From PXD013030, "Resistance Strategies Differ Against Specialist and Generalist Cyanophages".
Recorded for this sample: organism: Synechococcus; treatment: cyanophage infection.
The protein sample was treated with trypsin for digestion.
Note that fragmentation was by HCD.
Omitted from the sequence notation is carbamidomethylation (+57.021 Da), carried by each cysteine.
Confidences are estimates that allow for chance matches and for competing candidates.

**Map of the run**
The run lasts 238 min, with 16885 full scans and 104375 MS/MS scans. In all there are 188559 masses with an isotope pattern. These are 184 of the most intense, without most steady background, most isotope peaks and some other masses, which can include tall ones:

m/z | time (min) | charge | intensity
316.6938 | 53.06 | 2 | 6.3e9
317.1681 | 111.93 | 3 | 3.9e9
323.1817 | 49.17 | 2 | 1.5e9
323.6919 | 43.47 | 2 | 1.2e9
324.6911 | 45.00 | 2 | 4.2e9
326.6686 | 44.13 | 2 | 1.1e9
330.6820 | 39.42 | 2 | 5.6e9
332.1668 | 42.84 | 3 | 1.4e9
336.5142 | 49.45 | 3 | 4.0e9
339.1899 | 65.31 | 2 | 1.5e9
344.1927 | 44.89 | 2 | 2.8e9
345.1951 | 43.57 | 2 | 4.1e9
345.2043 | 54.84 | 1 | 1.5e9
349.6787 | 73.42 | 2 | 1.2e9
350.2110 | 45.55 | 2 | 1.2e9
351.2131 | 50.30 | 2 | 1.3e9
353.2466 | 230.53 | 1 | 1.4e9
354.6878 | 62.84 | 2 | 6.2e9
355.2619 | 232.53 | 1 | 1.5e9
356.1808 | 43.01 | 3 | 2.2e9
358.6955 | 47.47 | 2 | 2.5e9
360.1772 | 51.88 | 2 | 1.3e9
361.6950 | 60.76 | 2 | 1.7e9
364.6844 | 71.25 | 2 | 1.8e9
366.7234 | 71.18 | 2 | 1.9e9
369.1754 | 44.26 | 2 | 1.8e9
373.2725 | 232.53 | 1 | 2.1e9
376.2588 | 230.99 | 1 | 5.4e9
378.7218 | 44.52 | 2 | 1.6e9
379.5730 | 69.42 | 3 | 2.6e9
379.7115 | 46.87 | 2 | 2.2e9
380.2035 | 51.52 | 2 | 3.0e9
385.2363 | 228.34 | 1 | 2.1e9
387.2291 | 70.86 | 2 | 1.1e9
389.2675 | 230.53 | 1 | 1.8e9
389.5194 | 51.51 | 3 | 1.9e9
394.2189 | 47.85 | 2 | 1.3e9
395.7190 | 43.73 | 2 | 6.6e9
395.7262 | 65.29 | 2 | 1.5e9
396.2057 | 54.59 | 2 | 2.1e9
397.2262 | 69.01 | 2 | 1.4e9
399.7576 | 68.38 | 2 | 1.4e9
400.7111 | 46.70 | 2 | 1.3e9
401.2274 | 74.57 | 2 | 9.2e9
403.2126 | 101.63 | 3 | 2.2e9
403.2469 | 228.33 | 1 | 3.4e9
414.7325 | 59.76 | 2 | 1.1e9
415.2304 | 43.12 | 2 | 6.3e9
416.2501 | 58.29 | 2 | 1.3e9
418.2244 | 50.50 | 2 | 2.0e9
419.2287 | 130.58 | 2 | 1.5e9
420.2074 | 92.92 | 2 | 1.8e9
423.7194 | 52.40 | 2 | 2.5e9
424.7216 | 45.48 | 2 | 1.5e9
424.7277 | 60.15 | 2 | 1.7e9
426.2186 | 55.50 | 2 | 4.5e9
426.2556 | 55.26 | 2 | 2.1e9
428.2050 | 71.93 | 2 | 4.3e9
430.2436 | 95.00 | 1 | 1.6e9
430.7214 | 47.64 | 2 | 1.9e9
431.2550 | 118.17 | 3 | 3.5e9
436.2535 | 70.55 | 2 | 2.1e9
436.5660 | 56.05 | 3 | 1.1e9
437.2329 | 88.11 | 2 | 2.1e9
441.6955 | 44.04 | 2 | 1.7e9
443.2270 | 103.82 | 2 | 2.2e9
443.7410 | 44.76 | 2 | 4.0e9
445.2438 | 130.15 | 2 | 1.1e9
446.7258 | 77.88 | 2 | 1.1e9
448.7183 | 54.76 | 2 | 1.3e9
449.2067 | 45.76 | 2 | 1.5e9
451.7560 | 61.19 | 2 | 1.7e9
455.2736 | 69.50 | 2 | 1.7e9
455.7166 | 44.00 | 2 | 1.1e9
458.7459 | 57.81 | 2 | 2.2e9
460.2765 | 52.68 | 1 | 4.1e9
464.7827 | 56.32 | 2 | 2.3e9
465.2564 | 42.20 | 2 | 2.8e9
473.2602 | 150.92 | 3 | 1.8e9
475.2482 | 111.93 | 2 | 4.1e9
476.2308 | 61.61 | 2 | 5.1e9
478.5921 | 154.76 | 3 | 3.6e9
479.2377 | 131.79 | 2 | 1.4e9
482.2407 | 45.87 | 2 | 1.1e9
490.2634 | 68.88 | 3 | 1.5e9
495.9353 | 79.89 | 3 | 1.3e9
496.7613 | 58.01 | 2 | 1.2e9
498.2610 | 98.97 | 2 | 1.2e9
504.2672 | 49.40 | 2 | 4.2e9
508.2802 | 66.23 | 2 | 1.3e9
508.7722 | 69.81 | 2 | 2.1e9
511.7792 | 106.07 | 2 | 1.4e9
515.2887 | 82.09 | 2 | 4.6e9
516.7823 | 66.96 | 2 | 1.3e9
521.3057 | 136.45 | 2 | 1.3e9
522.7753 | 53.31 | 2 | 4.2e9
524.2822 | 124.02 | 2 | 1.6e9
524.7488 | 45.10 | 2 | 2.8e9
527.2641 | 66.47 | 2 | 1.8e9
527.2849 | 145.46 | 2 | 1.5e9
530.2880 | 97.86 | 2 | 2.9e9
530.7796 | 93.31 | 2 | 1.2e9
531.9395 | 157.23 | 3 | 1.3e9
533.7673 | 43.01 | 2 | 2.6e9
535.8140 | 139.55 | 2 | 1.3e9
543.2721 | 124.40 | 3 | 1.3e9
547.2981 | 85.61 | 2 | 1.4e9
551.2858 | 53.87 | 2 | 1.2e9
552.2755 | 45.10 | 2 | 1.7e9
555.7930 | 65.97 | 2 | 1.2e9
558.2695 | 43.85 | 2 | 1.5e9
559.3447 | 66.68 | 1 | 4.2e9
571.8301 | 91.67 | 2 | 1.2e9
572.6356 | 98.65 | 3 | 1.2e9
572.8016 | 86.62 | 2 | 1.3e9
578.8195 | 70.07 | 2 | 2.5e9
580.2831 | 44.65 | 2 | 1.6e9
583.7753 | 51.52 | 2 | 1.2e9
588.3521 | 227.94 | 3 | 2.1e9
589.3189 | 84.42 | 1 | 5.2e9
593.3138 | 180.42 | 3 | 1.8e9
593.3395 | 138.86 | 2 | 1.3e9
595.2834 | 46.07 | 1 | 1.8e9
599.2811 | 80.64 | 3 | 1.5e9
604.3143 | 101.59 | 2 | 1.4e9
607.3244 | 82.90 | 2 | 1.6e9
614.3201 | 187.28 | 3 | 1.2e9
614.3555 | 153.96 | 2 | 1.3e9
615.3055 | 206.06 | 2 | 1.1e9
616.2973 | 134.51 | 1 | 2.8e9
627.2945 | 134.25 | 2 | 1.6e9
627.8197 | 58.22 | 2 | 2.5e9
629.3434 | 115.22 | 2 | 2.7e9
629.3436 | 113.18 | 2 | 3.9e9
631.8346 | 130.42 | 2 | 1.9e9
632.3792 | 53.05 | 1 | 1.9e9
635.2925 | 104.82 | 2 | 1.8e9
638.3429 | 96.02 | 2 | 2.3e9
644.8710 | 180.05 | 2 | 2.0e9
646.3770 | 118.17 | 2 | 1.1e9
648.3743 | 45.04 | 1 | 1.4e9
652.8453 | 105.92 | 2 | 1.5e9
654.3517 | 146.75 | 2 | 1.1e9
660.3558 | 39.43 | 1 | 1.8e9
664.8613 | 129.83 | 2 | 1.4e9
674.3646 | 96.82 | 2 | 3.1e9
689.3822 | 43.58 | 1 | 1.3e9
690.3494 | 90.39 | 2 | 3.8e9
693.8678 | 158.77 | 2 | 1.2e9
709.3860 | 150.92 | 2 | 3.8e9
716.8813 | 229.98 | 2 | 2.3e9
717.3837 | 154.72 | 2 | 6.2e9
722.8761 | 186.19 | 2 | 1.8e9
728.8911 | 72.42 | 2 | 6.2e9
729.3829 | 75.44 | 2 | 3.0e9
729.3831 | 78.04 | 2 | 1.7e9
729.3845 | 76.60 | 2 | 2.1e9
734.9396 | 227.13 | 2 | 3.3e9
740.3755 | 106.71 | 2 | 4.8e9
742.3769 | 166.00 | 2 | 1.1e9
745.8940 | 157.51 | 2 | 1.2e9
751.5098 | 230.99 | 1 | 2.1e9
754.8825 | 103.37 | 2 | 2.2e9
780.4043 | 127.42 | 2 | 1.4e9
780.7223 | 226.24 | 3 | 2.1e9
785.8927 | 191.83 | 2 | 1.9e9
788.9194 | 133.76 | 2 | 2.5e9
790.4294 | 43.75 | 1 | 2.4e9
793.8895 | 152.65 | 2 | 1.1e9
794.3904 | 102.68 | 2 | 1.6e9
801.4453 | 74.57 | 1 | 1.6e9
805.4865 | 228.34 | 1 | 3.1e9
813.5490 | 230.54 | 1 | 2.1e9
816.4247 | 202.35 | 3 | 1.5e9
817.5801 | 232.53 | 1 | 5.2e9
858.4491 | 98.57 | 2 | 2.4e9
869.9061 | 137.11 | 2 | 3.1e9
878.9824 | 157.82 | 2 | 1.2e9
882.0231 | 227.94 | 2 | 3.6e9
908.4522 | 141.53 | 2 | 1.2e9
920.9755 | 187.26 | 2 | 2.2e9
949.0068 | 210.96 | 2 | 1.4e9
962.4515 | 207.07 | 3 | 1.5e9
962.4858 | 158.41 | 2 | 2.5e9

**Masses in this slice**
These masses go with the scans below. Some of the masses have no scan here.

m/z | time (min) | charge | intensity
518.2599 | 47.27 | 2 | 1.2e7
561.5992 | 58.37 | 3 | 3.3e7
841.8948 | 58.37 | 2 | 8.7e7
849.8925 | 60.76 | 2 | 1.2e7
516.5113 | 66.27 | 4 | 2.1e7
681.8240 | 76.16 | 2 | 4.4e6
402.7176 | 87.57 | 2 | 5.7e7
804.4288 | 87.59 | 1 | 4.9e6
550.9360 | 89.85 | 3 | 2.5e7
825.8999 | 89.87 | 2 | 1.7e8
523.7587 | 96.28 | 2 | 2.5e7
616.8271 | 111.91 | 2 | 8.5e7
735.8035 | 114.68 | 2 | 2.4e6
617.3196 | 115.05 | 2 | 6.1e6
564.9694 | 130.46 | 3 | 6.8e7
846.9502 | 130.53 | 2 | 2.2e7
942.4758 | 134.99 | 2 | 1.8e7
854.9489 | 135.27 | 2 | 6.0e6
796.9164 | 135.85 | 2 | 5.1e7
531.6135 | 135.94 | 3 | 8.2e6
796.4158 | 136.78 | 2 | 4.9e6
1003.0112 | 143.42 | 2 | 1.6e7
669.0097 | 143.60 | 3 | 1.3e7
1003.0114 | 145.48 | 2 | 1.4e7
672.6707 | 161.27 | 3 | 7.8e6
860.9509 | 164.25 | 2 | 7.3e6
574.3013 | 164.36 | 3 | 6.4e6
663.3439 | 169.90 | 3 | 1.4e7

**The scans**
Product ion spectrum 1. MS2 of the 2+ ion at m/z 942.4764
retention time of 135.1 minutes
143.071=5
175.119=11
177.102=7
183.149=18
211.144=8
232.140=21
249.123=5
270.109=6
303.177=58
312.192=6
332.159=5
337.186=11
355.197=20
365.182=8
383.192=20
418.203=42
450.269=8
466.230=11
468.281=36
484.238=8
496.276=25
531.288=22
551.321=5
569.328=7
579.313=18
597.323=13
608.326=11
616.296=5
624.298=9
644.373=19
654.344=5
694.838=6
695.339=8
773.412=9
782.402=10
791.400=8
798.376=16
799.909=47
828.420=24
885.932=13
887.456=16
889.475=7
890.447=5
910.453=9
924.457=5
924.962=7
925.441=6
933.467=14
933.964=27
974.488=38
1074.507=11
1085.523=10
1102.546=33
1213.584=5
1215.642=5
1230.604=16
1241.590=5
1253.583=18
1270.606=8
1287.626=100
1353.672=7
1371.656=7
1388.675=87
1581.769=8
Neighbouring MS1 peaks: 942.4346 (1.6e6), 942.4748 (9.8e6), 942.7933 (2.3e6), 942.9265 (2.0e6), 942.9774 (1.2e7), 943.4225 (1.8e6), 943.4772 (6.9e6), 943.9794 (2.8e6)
First choice: no peptide assigned

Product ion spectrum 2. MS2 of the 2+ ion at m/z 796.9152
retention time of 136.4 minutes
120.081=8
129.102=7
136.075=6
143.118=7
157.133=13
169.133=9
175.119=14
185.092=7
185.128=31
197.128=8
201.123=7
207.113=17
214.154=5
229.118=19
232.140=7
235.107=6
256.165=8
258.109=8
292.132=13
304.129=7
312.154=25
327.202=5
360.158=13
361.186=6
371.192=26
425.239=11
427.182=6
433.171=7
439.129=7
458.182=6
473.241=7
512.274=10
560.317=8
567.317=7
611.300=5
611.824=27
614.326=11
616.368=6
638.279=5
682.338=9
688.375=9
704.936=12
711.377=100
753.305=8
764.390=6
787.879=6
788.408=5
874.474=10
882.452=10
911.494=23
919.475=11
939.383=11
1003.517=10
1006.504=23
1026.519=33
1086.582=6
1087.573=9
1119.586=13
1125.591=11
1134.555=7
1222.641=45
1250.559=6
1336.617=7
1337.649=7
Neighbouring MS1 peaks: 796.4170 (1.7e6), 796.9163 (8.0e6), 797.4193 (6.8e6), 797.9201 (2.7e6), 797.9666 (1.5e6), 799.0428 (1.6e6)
First choice: VEMLLSSDTPTGITK isolated at M+1, good, 90%
Interpreted peaks:
  129.102 y1-18
  201.123 a2
  229.118 b2
  360.158 b3
  473.241 b4
  616.368 y6
  919.475 y9
  1006.504 y10
  1119.586 y11

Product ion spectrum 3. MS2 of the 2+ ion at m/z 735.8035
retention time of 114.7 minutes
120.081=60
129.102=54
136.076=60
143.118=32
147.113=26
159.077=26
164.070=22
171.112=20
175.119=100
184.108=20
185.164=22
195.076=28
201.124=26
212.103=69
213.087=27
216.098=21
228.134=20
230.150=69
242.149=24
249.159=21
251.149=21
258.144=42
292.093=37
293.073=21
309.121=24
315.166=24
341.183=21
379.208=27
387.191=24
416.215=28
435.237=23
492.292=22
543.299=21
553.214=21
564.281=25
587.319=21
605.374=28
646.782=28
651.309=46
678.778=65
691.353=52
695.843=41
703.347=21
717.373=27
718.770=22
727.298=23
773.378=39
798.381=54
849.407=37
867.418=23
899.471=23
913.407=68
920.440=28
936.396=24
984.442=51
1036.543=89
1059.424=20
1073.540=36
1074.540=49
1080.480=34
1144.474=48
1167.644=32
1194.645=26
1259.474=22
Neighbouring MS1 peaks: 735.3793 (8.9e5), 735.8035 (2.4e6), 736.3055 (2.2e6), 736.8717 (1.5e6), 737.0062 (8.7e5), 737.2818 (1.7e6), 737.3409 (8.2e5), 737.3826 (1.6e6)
First choice: NPDCADFSELM(+15.99)R, firm, 99%
Interpreted peaks:
  120.081 imm(F)
  175.119 y1
  184.108 a2
  195.076 b2-17
  212.103 b2
  309.121 b3-18
  435.237 y3
  564.281 y4
  646.782 y11-64^2
  651.309 y5
  678.778 y11^2
  798.381 y6
  849.407 y7-64
  913.407 y7
  920.440 y8-64
  984.442 y8
  1080.480 y9-64
  1144.474 y9

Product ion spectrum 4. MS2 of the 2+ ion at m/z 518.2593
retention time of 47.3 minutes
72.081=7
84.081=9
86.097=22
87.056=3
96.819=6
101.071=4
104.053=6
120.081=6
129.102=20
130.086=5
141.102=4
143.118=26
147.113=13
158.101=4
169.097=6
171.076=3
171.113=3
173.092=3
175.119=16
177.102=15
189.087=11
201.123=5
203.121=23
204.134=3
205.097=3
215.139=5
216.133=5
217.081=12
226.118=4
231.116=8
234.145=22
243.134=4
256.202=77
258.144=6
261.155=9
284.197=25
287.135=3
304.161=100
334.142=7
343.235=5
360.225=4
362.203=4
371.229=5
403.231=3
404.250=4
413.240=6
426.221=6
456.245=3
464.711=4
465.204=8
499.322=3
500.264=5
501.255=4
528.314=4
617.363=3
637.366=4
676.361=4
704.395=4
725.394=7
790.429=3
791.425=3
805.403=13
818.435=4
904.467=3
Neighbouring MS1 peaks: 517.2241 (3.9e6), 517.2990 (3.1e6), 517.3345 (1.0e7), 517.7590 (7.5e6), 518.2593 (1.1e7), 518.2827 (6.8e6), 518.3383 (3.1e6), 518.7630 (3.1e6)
First choice: MVESQVTNK, firm, 99%
Interpreted peaks:
  72.081 imm(V)
  84.081 imm(K-17)
  87.056 imm(N)
  101.071 imm(Q)
  104.053 imm(M)
  129.102 y1-18
  130.086 y1-17
  147.113 y1
  203.121 a2
  231.116 b2
  261.155 y2
  362.203 y3
  676.361 y6
  805.403 y7
  904.467 y8

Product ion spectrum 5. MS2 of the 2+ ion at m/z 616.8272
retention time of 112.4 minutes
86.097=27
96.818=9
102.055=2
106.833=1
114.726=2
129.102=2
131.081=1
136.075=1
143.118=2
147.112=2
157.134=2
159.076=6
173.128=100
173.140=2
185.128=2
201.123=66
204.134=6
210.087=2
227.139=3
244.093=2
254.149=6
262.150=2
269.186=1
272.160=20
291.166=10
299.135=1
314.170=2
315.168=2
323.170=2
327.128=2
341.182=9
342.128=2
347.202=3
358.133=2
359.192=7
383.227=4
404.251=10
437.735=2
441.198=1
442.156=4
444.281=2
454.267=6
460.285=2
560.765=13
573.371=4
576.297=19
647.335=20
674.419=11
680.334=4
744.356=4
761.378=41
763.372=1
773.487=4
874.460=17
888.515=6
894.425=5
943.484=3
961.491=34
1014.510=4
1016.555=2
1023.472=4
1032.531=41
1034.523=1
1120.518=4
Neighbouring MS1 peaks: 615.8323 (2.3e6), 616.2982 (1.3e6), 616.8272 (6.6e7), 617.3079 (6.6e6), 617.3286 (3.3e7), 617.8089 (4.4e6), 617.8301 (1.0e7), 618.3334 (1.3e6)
First choice: SLASLNAGDLSGK, firm, 99%
Interpreted peaks:
  86.097 imm(L/I)
  129.102 y1-18
  131.081 AS-28 internal
  147.112 y1
  157.134 LA-28 internal
  159.076 AS internal
  173.128 a2
  185.128 LA internal
  201.123 b2
  204.134 y2
  244.093 AGD internal
  254.149 b3-18
  272.160 b3
  291.166 y3
  315.168 y7-18^2
  341.182 b4-18
  358.133 NAGD internal
  359.192 b4
  404.251 y4
  437.735 y9^2
  454.267 b5-18
  576.297 y6
  647.335 y7
  744.356 y8-17
  761.378 y8
  874.460 y9
  943.484 y10-18
  961.491 y10
  1032.531 y11

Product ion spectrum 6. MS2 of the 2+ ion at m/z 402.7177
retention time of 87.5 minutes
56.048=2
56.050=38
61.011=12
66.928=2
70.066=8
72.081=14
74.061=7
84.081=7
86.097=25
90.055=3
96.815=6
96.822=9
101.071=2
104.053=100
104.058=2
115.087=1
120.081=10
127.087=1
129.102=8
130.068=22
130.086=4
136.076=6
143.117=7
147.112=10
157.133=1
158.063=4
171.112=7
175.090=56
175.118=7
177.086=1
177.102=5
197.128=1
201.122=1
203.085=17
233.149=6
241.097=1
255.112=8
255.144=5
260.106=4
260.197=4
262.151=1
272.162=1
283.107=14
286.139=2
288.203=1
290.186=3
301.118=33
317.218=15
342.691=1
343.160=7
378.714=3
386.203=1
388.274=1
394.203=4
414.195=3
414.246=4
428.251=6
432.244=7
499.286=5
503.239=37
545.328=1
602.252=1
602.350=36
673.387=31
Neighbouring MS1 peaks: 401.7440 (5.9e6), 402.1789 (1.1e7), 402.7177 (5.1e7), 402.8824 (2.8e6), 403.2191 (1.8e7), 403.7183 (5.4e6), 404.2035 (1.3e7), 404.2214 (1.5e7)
First choice: MAGLDGIK, firm, 99%
Interpreted peaks:
  84.081 imm(K-17)
  86.097 imm(L/I)
  104.053 imm(M)
  129.102 y1-18
  130.086 y1-17
  143.117 GL-28 internal
  147.112 y1
  171.112 GL internal
  175.090 a2
  203.085 b2
  260.106 b3
  260.197 y2
  286.139 GLD internal
  317.218 y3
  343.160 GLDG internal
  394.203 precursor-17^2
  432.244 y4
  545.328 y5
  602.350 y6
  673.387 y7

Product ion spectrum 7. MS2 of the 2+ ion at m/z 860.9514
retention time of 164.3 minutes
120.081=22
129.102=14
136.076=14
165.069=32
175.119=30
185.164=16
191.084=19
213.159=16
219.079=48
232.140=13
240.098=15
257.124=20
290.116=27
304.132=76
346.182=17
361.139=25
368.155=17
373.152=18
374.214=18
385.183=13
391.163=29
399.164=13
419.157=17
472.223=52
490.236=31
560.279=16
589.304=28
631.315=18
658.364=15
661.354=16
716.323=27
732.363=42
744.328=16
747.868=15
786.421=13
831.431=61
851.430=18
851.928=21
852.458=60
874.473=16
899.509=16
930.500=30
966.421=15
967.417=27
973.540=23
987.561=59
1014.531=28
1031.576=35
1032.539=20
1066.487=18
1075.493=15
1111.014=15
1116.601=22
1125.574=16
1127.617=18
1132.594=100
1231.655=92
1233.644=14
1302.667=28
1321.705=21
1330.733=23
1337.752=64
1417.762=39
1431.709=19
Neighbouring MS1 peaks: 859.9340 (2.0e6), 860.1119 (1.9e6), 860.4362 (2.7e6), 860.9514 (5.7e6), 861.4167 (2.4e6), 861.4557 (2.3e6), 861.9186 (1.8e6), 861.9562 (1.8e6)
First choice: M(+15.99)K(+27.99)SVVTTVVTAADAAGR, good, 85%; or (+27.99)-M(+15.99)KSVVTTVVTAADAAGR, speculative, 5%
Localization is not certain.
Interpreted peaks under the best match:
  175.119 y1
  232.140 y2
  304.132 b2
  373.152 b3-18
  374.214 y4
  391.163 b3
  472.223 b4-18
  490.236 b4
  560.279 y6
  589.304 b5
  631.315 y7
  732.363 y8
  831.431 y9
  930.500 y10
  1132.594 y12
  1231.655 y13
  1330.733 y14
  1417.762 y15

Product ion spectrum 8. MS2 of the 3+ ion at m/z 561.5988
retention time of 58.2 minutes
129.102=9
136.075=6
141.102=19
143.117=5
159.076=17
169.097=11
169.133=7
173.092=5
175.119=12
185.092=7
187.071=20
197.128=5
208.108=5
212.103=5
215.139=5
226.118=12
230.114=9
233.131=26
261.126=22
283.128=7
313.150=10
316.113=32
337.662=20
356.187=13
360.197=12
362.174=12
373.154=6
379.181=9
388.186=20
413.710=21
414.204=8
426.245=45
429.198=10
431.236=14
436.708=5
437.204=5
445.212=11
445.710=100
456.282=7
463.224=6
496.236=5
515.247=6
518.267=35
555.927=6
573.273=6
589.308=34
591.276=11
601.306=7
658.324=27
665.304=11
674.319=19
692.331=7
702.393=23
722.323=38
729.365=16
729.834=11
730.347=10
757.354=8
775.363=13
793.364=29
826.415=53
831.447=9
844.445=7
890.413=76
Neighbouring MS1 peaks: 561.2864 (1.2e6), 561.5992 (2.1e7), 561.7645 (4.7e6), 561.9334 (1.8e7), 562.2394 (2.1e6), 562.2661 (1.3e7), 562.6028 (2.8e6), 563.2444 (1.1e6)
First choice: M(+15.99)LTTQTTPAGM(+15.99)SAANR, firm, 99%
Interpreted peaks:
  141.102 PA-28 internal
  159.076 SA internal
  169.097 PA internal
  175.119 y1
  197.128 b2-64
  212.103 TQ-18 internal
  215.139 LT internal
  226.118 PAG internal
  230.114 TQ internal
  233.131 a2
  261.126 b2
  360.197 y3
  362.174 b3
  373.154 PAGM(+15.99) internal
  388.186 y8-18^2
  413.710 y9-64^2
  414.204 y4-17
  431.236 y4
  436.708 y9-18^2
  437.204 y9-17^2
  445.212 b4-18
  445.710 y9^2
  463.224 b4
  496.236 y10^2
  518.267 y5
  555.927 precursor-17^3
  573.273 b5-18
  591.276 b5
  601.306 y6-64
  658.324 y7-64
  665.304 y6
  674.319 b6-18
  692.331 b6
  722.323 y7
  729.365 y8-64
  775.363 b7-18
  793.364 b7
  826.415 y9-64
  890.413 b8

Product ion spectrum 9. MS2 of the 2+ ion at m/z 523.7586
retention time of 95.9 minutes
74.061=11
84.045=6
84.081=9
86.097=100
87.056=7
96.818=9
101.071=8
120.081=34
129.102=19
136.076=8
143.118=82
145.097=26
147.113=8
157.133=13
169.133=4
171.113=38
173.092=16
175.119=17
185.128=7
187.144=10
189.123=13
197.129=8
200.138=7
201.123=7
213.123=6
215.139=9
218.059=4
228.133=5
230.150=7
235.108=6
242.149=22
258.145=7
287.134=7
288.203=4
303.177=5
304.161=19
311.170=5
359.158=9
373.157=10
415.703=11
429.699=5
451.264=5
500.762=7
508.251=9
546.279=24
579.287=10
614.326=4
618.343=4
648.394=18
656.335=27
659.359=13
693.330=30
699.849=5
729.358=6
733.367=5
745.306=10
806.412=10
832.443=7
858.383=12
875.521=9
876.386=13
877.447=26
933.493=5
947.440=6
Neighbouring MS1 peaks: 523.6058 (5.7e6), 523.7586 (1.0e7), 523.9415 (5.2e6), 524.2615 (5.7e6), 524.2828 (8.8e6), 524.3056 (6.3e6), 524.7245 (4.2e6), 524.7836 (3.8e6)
First choice: VAGCIGWAGR, good, 90%
Interpreted peaks:
  86.097 imm(L/I)
  143.118 a2
  171.113 b2
  175.119 y1
  200.138 a3
  228.133 b3
  303.177 y3
  546.279 y5
  659.359 y6
  947.440 y9

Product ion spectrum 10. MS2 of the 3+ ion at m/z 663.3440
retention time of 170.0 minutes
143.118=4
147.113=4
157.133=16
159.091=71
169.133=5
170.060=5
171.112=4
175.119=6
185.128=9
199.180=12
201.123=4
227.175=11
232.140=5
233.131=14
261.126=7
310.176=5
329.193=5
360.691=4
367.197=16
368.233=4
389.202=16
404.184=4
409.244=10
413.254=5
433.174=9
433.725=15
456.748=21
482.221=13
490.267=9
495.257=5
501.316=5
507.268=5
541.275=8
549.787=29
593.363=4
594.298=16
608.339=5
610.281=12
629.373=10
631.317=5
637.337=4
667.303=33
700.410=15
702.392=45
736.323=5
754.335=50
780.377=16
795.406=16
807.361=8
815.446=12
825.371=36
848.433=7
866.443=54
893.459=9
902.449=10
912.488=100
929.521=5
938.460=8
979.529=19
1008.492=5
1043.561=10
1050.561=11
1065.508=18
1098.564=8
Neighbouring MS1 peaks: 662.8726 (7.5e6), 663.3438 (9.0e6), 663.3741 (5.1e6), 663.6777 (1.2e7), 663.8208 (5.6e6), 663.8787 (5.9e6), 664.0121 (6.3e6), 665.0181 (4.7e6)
First choice: ALPPLTPMTGALASGGAN(+0.98)GYK, firm, 99%
Interpreted peaks:
  147.113 y1
  157.133 a2
  185.128 b2
  310.176 y2
  367.197 y3
  404.184 y9-18^2
  409.244 PPLT internal
  482.221 y4
  593.363 b6
  610.281 y6
  637.337 PPLTPM internal
  667.303 y7
  736.323 y8-18
  754.335 y8
  807.361 y9-18
  825.371 y9
  902.449 y19^2
  938.460 y10
  979.529 b10
  1050.561 b11

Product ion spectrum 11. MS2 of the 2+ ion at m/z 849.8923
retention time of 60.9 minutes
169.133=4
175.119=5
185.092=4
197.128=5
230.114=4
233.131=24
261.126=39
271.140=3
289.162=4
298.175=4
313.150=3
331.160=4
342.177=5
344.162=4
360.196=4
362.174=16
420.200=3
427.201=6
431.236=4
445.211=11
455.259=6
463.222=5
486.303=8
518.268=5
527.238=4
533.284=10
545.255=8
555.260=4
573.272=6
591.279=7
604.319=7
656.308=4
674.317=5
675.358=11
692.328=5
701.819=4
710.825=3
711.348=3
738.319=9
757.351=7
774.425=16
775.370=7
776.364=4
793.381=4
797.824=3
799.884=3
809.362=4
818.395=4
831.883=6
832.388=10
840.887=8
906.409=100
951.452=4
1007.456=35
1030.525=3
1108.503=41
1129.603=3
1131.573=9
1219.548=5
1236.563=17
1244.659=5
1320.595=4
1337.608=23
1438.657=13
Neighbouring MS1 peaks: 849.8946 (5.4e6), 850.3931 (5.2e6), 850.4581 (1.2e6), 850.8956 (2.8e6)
Relative to scan 8, the neutral mass is about 16.00 Da heavier. Shared peaks include that scan's b4, b5, b6, b7, y1, y3, y4 and y5. Shifted by that mass: that scan's y7 to 738.319.
First choice: M(+15.99)LTTQTTPAGM(+31.99)SAANR, good, 90%
Interpreted peaks:
  175.119 y1
  197.128 b2-64
  230.114 TQ internal
  233.131 a2
  261.126 b2
  289.162 y2
  298.175 b3-64
  313.150 TTQ-18 internal
  331.160 TTQ internal
  344.162 b3-18
  360.196 y3
  362.174 b3
  431.236 y4
  445.211 b4-18
  463.222 b4
  518.268 y5
  573.272 b5-18
  591.279 b5
  674.317 b6-18
  692.328 b6
  710.825 y14-18^2
  738.319 y7
  775.370 b7-18
  793.381 b7
  809.362 y8
  840.887 precursor-18^2
  906.409 y9
  1007.456 y10
  1108.503 y11
  1236.563 y12
  1337.608 y13
  1438.657 y14

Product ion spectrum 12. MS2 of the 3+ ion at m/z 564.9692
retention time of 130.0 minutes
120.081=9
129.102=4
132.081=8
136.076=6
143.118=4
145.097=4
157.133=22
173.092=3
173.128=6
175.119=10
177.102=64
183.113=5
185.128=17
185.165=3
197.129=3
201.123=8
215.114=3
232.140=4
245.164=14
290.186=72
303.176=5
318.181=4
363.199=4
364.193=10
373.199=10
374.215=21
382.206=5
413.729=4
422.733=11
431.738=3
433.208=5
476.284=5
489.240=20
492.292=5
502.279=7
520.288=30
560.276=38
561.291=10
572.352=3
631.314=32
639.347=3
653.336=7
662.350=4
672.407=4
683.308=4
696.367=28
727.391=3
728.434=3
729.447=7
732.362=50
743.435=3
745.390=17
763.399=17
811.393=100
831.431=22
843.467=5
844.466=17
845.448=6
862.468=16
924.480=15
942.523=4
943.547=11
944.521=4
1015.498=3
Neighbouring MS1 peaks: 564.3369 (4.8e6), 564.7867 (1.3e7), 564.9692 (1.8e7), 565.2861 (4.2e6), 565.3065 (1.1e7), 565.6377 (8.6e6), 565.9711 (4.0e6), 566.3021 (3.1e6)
Relative to scan 7, this peptide measures about 28.00 Da lighter. Shared peaks include scan 7's y1, y2, y4, y6, y7, y8 and y9.
First choice: M(+15.99)KSVVTTVVTAADAAGR, firm, 99%
Interpreted peaks:
  175.119 y1
  215.114 y2-17
  232.140 y2
  303.176 y3
  373.199 b7-18^2
  374.215 y4
  382.206 b7^2
  422.733 b8-18^2
  431.738 b8^2
  489.240 y5
  560.276 y6
  631.314 y7
  662.350 b6
  732.362 y8
  745.390 b7-18
  763.399 b7
  831.431 y9
  844.466 b8-18
  845.448 b8-17
  862.468 b8

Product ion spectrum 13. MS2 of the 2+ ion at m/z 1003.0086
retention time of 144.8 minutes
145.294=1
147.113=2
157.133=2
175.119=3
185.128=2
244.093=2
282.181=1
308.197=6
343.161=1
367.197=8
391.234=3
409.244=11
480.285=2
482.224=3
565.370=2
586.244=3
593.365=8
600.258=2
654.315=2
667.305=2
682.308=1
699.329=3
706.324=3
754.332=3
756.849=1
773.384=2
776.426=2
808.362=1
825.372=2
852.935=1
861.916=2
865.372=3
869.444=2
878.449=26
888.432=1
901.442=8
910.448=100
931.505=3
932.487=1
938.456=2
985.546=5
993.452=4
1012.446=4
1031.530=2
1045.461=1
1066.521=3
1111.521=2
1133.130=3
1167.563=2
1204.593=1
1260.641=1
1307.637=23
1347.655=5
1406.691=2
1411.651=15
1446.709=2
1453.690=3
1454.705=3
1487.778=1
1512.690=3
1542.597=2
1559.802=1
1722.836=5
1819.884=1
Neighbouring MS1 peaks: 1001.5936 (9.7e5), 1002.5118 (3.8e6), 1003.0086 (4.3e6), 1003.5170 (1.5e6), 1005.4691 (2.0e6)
First choice: unknown

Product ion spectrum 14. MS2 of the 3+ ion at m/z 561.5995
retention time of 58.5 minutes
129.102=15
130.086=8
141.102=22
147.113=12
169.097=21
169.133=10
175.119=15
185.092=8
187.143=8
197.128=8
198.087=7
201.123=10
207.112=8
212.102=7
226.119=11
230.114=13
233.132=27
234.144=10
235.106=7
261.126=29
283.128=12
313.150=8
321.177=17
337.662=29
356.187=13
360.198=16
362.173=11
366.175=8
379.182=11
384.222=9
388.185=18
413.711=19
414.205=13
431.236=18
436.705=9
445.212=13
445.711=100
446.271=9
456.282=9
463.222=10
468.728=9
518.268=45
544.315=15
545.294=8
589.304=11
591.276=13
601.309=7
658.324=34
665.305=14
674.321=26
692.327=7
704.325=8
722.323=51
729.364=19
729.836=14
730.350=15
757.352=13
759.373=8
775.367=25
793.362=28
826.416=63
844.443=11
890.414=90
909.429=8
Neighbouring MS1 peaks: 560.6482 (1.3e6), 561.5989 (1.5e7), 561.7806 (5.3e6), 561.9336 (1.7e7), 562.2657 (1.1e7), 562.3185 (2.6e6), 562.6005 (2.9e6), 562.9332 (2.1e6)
Same precursor as scan 8 and at about the same time. Shared peaks include scan 8's b6, y1, y3, y4, y5, y6, y7 and y9^2.
First choice: M(+15.99)LTTQTTPAGM(+15.99)SAANR, firm, 99%
Interpreted peaks:
  141.102 PA-28 internal
  169.097 PA internal
  175.119 y1
  197.128 b2-64
  212.102 TQ-18 internal
  226.119 PAG internal
  230.114 TQ internal
  233.132 a2
  261.126 b2
  360.198 y3
  362.173 b3
  413.711 y9-64^2
  414.205 y4-17
  431.236 y4
  436.705 y9-18^2
  445.212 b4-18
  445.711 y9^2
  463.222 b4
  518.268 y5
  591.276 b5
  601.309 y6-64
  658.324 y7-64
  665.305 y6
  674.321 b6-18
  692.327 b6
  722.323 y7
  729.364 y8-64
  759.373 y15-18^2
  775.367 b7-18
  826.416 y9-64

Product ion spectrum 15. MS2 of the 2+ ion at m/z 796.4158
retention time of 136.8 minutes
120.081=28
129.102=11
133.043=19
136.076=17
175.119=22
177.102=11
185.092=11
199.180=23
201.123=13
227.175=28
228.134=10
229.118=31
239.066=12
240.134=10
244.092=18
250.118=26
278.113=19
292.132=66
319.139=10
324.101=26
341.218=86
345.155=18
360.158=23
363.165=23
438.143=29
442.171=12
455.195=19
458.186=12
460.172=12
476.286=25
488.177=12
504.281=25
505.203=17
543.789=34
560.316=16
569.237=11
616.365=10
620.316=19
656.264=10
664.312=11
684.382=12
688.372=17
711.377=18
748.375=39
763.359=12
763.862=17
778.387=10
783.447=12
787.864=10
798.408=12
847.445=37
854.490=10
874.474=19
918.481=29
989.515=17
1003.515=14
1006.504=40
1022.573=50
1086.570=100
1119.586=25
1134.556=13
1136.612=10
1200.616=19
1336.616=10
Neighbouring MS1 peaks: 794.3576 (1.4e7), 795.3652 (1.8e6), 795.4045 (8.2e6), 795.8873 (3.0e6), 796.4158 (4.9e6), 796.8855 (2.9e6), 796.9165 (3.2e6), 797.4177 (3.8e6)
First choice: VEMLLSSDTPTGITK, good, 90%
Interpreted peaks:
  129.102 y1-18
  201.123 a2
  229.118 b2
  360.158 b3
  616.365 y6
  1006.504 y10
  1119.586 y11

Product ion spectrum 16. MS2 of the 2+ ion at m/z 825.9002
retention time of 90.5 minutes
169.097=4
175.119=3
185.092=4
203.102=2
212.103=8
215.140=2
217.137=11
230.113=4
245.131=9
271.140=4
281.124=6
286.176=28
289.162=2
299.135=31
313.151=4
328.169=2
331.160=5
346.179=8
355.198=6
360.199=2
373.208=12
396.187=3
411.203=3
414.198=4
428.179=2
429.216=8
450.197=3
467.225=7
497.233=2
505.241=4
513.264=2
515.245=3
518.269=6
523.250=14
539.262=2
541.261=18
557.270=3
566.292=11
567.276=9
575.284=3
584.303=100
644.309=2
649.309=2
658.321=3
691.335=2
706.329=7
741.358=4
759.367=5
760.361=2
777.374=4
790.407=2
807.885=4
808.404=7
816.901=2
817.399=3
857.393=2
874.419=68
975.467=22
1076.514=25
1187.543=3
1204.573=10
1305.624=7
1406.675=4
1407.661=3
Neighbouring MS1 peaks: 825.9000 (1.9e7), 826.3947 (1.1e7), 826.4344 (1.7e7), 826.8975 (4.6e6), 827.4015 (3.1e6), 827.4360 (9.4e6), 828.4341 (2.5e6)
Against scan 8, the neutral mass is about 31.99 Da lighter. Shared peaks include scan 8's y1, y3 and y5.
First choice: MLTTQTTPAGMSAANR, firm, 99%
Interpreted peaks:
  169.097 PA internal
  175.119 y1
  185.092 TT-18 internal
  203.102 TT internal
  212.103 TQ-18 internal
  215.140 LT internal
  217.137 a2
  230.113 TQ internal
  245.131 b2
  289.162 y2
  313.151 TTQ-18 internal
  328.169 b3-18
  331.160 TTQ internal
  346.179 b3
  360.199 y3
  429.216 b4-18
  518.269 y5
  557.270 b5-18
  575.284 b5
  644.309 y13-18^2
  649.309 y6
  658.321 b6-18
  706.329 y7
  759.367 b7-18
  760.361 b7-17
  777.374 b7
  816.901 precursor-18^2
  817.399 precursor-18^2 M+1
  975.467 y10
  1076.514 y11
  1187.543 y12-17
  1204.573 y12
  1305.624 y13
  1406.675 y14

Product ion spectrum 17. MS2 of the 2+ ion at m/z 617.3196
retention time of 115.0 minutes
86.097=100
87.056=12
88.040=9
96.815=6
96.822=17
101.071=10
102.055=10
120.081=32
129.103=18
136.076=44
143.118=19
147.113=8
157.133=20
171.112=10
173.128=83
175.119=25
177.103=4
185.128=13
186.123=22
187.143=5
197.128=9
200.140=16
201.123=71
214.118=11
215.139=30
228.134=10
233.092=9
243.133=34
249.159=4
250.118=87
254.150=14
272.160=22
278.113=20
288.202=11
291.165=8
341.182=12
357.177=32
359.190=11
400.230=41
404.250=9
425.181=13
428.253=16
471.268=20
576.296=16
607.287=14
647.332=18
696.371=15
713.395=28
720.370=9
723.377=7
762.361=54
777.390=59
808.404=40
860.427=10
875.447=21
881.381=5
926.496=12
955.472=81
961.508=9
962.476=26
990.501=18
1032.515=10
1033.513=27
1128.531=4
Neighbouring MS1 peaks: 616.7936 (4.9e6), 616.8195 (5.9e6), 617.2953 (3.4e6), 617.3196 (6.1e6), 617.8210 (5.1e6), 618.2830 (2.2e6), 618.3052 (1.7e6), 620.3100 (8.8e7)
Compared with scan 5, the neutral mass is about 0.98 Da heavier. Recurring here: scan 5's b2, b3, b4, y1, y3, y4, y6 and y7. Shifted by that mass: scan 5's y8 to 762.361, y9 to 875.447, y10 to 962.476, y11 to 1033.513.
First choice: SLASLN(+0.98)AGDLSGK, firm, 99%
Interpreted peaks:
  86.097 imm(L/I)
  88.040 imm(D)
  129.103 y1-18
  147.113 y1
  173.128 a2
  186.123 y2-18
  201.123 b2
  254.150 b3-18
  272.160 b3
  291.165 y3
  341.182 b4-18
  357.177 LN(+0.98)AG internal
  359.190 b4
  404.250 y4
  576.296 y6
  647.332 y7
  762.361 y8
  875.447 y9
  962.476 y10
  1033.513 y11

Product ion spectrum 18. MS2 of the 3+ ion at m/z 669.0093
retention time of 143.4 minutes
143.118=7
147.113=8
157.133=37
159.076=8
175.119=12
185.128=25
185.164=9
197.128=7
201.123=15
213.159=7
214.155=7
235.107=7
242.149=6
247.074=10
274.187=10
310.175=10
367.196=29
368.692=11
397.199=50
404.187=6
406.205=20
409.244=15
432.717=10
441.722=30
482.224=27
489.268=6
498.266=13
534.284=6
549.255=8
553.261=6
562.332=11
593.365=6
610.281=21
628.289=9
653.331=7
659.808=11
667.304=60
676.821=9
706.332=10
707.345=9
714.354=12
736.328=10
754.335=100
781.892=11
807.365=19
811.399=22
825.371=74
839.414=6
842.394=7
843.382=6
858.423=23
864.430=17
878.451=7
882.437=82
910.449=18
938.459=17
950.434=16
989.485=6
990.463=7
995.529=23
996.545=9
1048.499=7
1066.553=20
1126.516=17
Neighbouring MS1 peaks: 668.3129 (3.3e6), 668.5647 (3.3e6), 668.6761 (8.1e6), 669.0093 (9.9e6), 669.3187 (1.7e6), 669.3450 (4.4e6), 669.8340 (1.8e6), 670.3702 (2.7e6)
First choice: ALPPLTPM(+15.99)TGALASGGAN(+0.98)GYK isolated at M+1, tentative, 55%; or other, tentative, 45%
Interpreted peaks:
  147.113 y1
  157.133 a2
  159.076 TG internal
  185.128 b2
  242.149 GAL internal
  310.175 y2
  367.196 y3
  404.187 y9-18^2
  409.244 PPLT internal
  482.224 y4
  553.261 y5
  593.365 b6
  610.281 y6
  653.331 PPLTPM(+15.99) internal
  667.304 y7
  706.332 y15^2
  736.328 y8-18
  754.335 y8
  807.365 y9-18
  825.371 y9
  878.451 y19-64^2
  910.449 y19^2
  938.459 y10
  995.529 b10
  1048.499 y12-18
  1066.553 b11

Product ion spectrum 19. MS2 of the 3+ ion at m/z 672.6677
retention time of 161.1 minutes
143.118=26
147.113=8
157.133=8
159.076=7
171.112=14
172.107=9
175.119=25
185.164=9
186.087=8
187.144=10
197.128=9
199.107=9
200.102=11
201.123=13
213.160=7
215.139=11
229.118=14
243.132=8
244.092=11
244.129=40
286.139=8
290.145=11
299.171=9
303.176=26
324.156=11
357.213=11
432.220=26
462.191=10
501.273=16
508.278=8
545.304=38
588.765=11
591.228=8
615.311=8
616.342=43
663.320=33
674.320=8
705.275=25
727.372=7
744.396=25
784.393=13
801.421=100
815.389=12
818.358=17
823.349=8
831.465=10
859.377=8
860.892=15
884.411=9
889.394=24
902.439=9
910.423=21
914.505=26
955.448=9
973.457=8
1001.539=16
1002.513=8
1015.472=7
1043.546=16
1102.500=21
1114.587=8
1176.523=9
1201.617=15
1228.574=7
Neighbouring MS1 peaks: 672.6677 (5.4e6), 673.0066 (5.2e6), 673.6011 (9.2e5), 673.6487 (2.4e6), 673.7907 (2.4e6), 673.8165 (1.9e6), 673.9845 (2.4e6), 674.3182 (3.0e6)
First choice: SGVIGDSGAASAELGQALEQR, firm, 99%
Interpreted peaks:
  143.118 IG-28 internal
  159.076 AS internal
  171.112 IG internal
  172.107 QA-28 internal
  175.119 y1
  185.164 VI-28 internal
  186.087 GQ internal
  200.102 QA internal
  213.160 VI internal
  215.139 EL-28 internal
  243.132 EL internal
  244.129 b3
  286.139 IGD internal
  299.171 LGQ internal
  303.176 y2
  357.213 b4
  432.220 y3
  545.304 y4
  616.342 y5
  727.372 y6-17
  744.396 y6
  784.393 y7-17
  801.421 y7
  815.389 b10
  884.411 b11-18
  914.505 y8
  955.448 b12-18
  973.457 b12
  1043.546 y9
  1102.500 b13
  1114.587 y10
  1201.617 y11
Likely co-fragmented peptide: ENFTVTPPEIALNEGDDR/3 at m/z 672.99, with b2 244.092, y2 290.145, y4 462.191, y6 705.275, y7 818.358, y8 889.394, b9 1015.472, y11 1228.574

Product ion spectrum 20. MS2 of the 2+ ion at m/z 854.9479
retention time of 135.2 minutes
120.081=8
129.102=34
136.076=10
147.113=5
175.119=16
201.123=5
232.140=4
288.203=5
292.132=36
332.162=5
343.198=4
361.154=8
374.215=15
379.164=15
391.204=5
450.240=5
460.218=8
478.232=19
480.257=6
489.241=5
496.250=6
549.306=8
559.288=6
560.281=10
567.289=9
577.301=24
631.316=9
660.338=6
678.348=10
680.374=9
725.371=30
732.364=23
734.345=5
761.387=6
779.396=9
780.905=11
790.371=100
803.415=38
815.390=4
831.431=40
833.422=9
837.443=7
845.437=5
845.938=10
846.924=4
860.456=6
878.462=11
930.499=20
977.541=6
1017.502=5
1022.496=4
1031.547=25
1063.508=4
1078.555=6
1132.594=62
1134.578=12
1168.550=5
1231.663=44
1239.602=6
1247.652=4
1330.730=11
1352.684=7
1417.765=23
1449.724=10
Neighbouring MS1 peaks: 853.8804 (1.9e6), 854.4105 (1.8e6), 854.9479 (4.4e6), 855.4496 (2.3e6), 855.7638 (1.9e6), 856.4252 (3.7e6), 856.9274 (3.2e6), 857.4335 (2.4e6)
Against scan 12, this peptide measures about 16.00 Da heavier. The peaks in common include scan 12's y1, y2, y4, y5, y6, y7, y8 and y9. Shifted by that mass: scan 12's b6 to 678.348, b7 to 779.396, b8 to 878.462.
First choice: M(+31.99)KSVVTTVVTAADAAGR, fair, 80%; or other, speculative, 20%
Interpreted peaks:
  175.119 y1
  201.123 VT internal
  232.140 y2
  292.132 b2
  343.198 VTAA internal
  361.154 b3-18
  374.215 y4
  379.164 b3
  450.240 a4
  460.218 b4-18
  478.232 b4
  489.241 y5
  549.306 a5
  559.288 b5-18
  560.281 y6
  577.301 b5
  631.316 y7
  660.338 b6-18
  678.348 b6
  732.364 y8
  761.387 b7-18
  779.396 b7
  831.431 y9
  845.938 precursor-18^2
  860.456 b8-18
  878.462 b8
  930.499 y10
  977.541 b9
  1031.547 y11
  1132.594 y12
  1231.663 y13
  1330.730 y14
  1417.765 y15

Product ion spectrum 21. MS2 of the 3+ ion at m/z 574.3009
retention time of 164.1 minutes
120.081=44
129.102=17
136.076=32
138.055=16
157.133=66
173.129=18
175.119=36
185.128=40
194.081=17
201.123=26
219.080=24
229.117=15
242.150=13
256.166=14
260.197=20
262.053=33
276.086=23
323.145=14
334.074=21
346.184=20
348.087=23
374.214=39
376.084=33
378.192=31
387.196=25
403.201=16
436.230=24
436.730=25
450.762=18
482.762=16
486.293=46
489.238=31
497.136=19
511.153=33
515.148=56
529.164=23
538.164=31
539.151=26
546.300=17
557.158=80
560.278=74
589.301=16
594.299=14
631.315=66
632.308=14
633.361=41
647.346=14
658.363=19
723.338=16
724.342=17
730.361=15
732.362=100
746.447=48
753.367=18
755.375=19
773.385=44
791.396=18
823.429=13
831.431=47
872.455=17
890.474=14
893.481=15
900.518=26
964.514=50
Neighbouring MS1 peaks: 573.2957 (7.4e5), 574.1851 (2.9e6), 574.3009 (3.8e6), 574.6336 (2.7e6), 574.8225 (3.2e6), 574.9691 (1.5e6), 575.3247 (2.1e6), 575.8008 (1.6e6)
Same neutral mass as scan 7, in a different charge state and at about the same time. A modification may sit on another residue here, which would move the fragments between the two sites. Shared peaks include scan 7's b5, y1, y4, y6, y7, y8 and y9.
First choice: M(+15.99)KS(+27.99)VVTTVVTAADAAGR, fair, 75%; or other, speculative, 25%
Interpreted peaks:
  175.119 y1
  374.214 y4
  387.196 b7-18^2
  436.730 b8-18^2
  489.238 y5
  560.278 y6
  589.301 b5
  631.315 y7
  732.362 y8
  773.385 b7-18
  791.396 b7
  831.431 y9
  872.455 b8-18

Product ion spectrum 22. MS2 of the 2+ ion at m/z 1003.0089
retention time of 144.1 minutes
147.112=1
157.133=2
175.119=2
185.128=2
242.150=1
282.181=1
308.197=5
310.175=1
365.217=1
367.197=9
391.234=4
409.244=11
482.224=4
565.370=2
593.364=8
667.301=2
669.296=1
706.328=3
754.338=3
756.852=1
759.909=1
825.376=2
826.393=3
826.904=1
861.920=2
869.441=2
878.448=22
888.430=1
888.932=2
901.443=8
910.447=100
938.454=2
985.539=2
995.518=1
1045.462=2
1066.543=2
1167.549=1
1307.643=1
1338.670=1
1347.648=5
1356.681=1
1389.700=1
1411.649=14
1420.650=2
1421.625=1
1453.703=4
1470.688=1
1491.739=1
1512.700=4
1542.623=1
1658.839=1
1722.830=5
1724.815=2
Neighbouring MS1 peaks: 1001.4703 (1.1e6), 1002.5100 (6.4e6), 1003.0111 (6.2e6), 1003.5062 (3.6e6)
First choice: ALPPLTPM(+15.99)TGALASGGAN(+0.98)GYK isolated at M+1, fair, 75%; or other, speculative, 25%
Interpreted peaks:
  147.112 y1
  157.133 a2
  185.128 b2
  242.150 GAL internal
  282.181 b3
  308.197 LPP internal
  310.175 y2
  367.197 y3
  409.244 PPLT internal
  482.224 y4
  565.370 a6
  593.364 b6
  667.301 y7
  706.328 y15^2
  754.338 y8
  756.852 y16^2
  825.376 y9
  861.920 y18^2
  878.448 y19-64^2
  901.443 y19-18^2
  910.447 y19^2
  938.454 y10
  995.518 b10
  1347.648 y15-64
  1411.649 y15
  1512.700 y16
  1658.839 y18-64
  1722.830 y18

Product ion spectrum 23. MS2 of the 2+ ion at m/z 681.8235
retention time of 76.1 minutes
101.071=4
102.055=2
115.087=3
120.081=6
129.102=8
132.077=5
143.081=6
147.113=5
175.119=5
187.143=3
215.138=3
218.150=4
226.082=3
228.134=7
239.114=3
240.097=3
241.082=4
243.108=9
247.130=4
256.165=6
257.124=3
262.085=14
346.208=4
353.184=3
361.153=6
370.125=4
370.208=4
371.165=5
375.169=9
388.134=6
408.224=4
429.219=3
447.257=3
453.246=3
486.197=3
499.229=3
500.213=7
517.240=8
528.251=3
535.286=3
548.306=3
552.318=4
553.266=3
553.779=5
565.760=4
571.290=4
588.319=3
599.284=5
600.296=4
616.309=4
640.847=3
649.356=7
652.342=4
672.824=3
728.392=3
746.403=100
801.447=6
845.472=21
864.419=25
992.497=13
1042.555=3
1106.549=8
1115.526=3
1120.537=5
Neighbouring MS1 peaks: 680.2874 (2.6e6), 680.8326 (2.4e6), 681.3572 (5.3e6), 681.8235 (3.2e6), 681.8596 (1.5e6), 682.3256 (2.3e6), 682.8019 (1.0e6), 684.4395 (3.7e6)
First choice: NQQQPDVSGSFR, firm, 99%
Interpreted peaks:
  101.071 imm(Q)
  120.081 imm(F)
  175.119 y1
  226.082 b2-17
  243.108 b2
  371.165 b3
  499.229 b4
  553.266 y5
  652.342 y6
  672.824 precursor-18^2
  864.419 y8
  1120.537 y10

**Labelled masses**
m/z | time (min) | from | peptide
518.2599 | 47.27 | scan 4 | MVESQVTNK
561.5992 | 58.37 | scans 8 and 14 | M(+15.99)LTTQTTPAGM(+15.99)SAANR
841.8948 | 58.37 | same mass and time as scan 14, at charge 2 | M(+15.99)LTTQTTPAGM(+15.99)SAANR
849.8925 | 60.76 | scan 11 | M(+15.99)LTTQTTPAGM(+31.99)SAANR
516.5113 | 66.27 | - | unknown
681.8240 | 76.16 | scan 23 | NQQQPDVSGSFR
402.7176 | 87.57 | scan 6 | MAGLDGIK
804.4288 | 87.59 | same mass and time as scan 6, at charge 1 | MAGLDGIK
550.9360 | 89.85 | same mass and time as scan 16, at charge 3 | MLTTQTTPAGMSAANR
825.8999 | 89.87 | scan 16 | MLTTQTTPAGMSAANR
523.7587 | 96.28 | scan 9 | VAGCIGWAGR
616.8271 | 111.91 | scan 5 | SLASLNAGDLSGK
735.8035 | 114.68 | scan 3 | NPDCADFSELM(+15.99)R
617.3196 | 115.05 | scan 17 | SLASLN(+0.98)AGDLSGK
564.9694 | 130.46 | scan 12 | M(+15.99)KSVVTTVVTAADAAGR
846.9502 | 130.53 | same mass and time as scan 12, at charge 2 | M(+15.99)KSVVTTVVTAADAAGR
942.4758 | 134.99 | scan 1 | unknown
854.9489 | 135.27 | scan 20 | M(+31.99)KSVVTTVVTAADAAGR (uncertain)
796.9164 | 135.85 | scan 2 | VEMLLSSDTPTGITK isolated at M+1
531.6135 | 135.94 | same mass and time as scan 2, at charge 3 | VEMLLSSDTPTGITK isolated at M+1
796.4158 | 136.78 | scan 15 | VEMLLSSDTPTGITK
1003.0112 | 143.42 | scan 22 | ALPPLTPM(+15.99)TGALASGGAN(+0.98)GYK isolated at M+1 (uncertain)
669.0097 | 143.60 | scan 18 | ALPPLTPM(+15.99)TGALASGGAN(+0.98)GYK isolated at M+1 (uncertain)
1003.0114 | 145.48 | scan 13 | unknown
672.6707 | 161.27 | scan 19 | SGVIGDSGAASAELGQALEQR
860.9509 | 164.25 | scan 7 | M(+15.99)K(+27.99)SVVTTVVTAADAAGR (site uncertain)
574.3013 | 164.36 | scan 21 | M(+15.99)KS(+27.99)VVTTVVTAADAAGR (uncertain)
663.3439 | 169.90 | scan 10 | ALPPLTPMTGALASGGAN(+0.98)GYK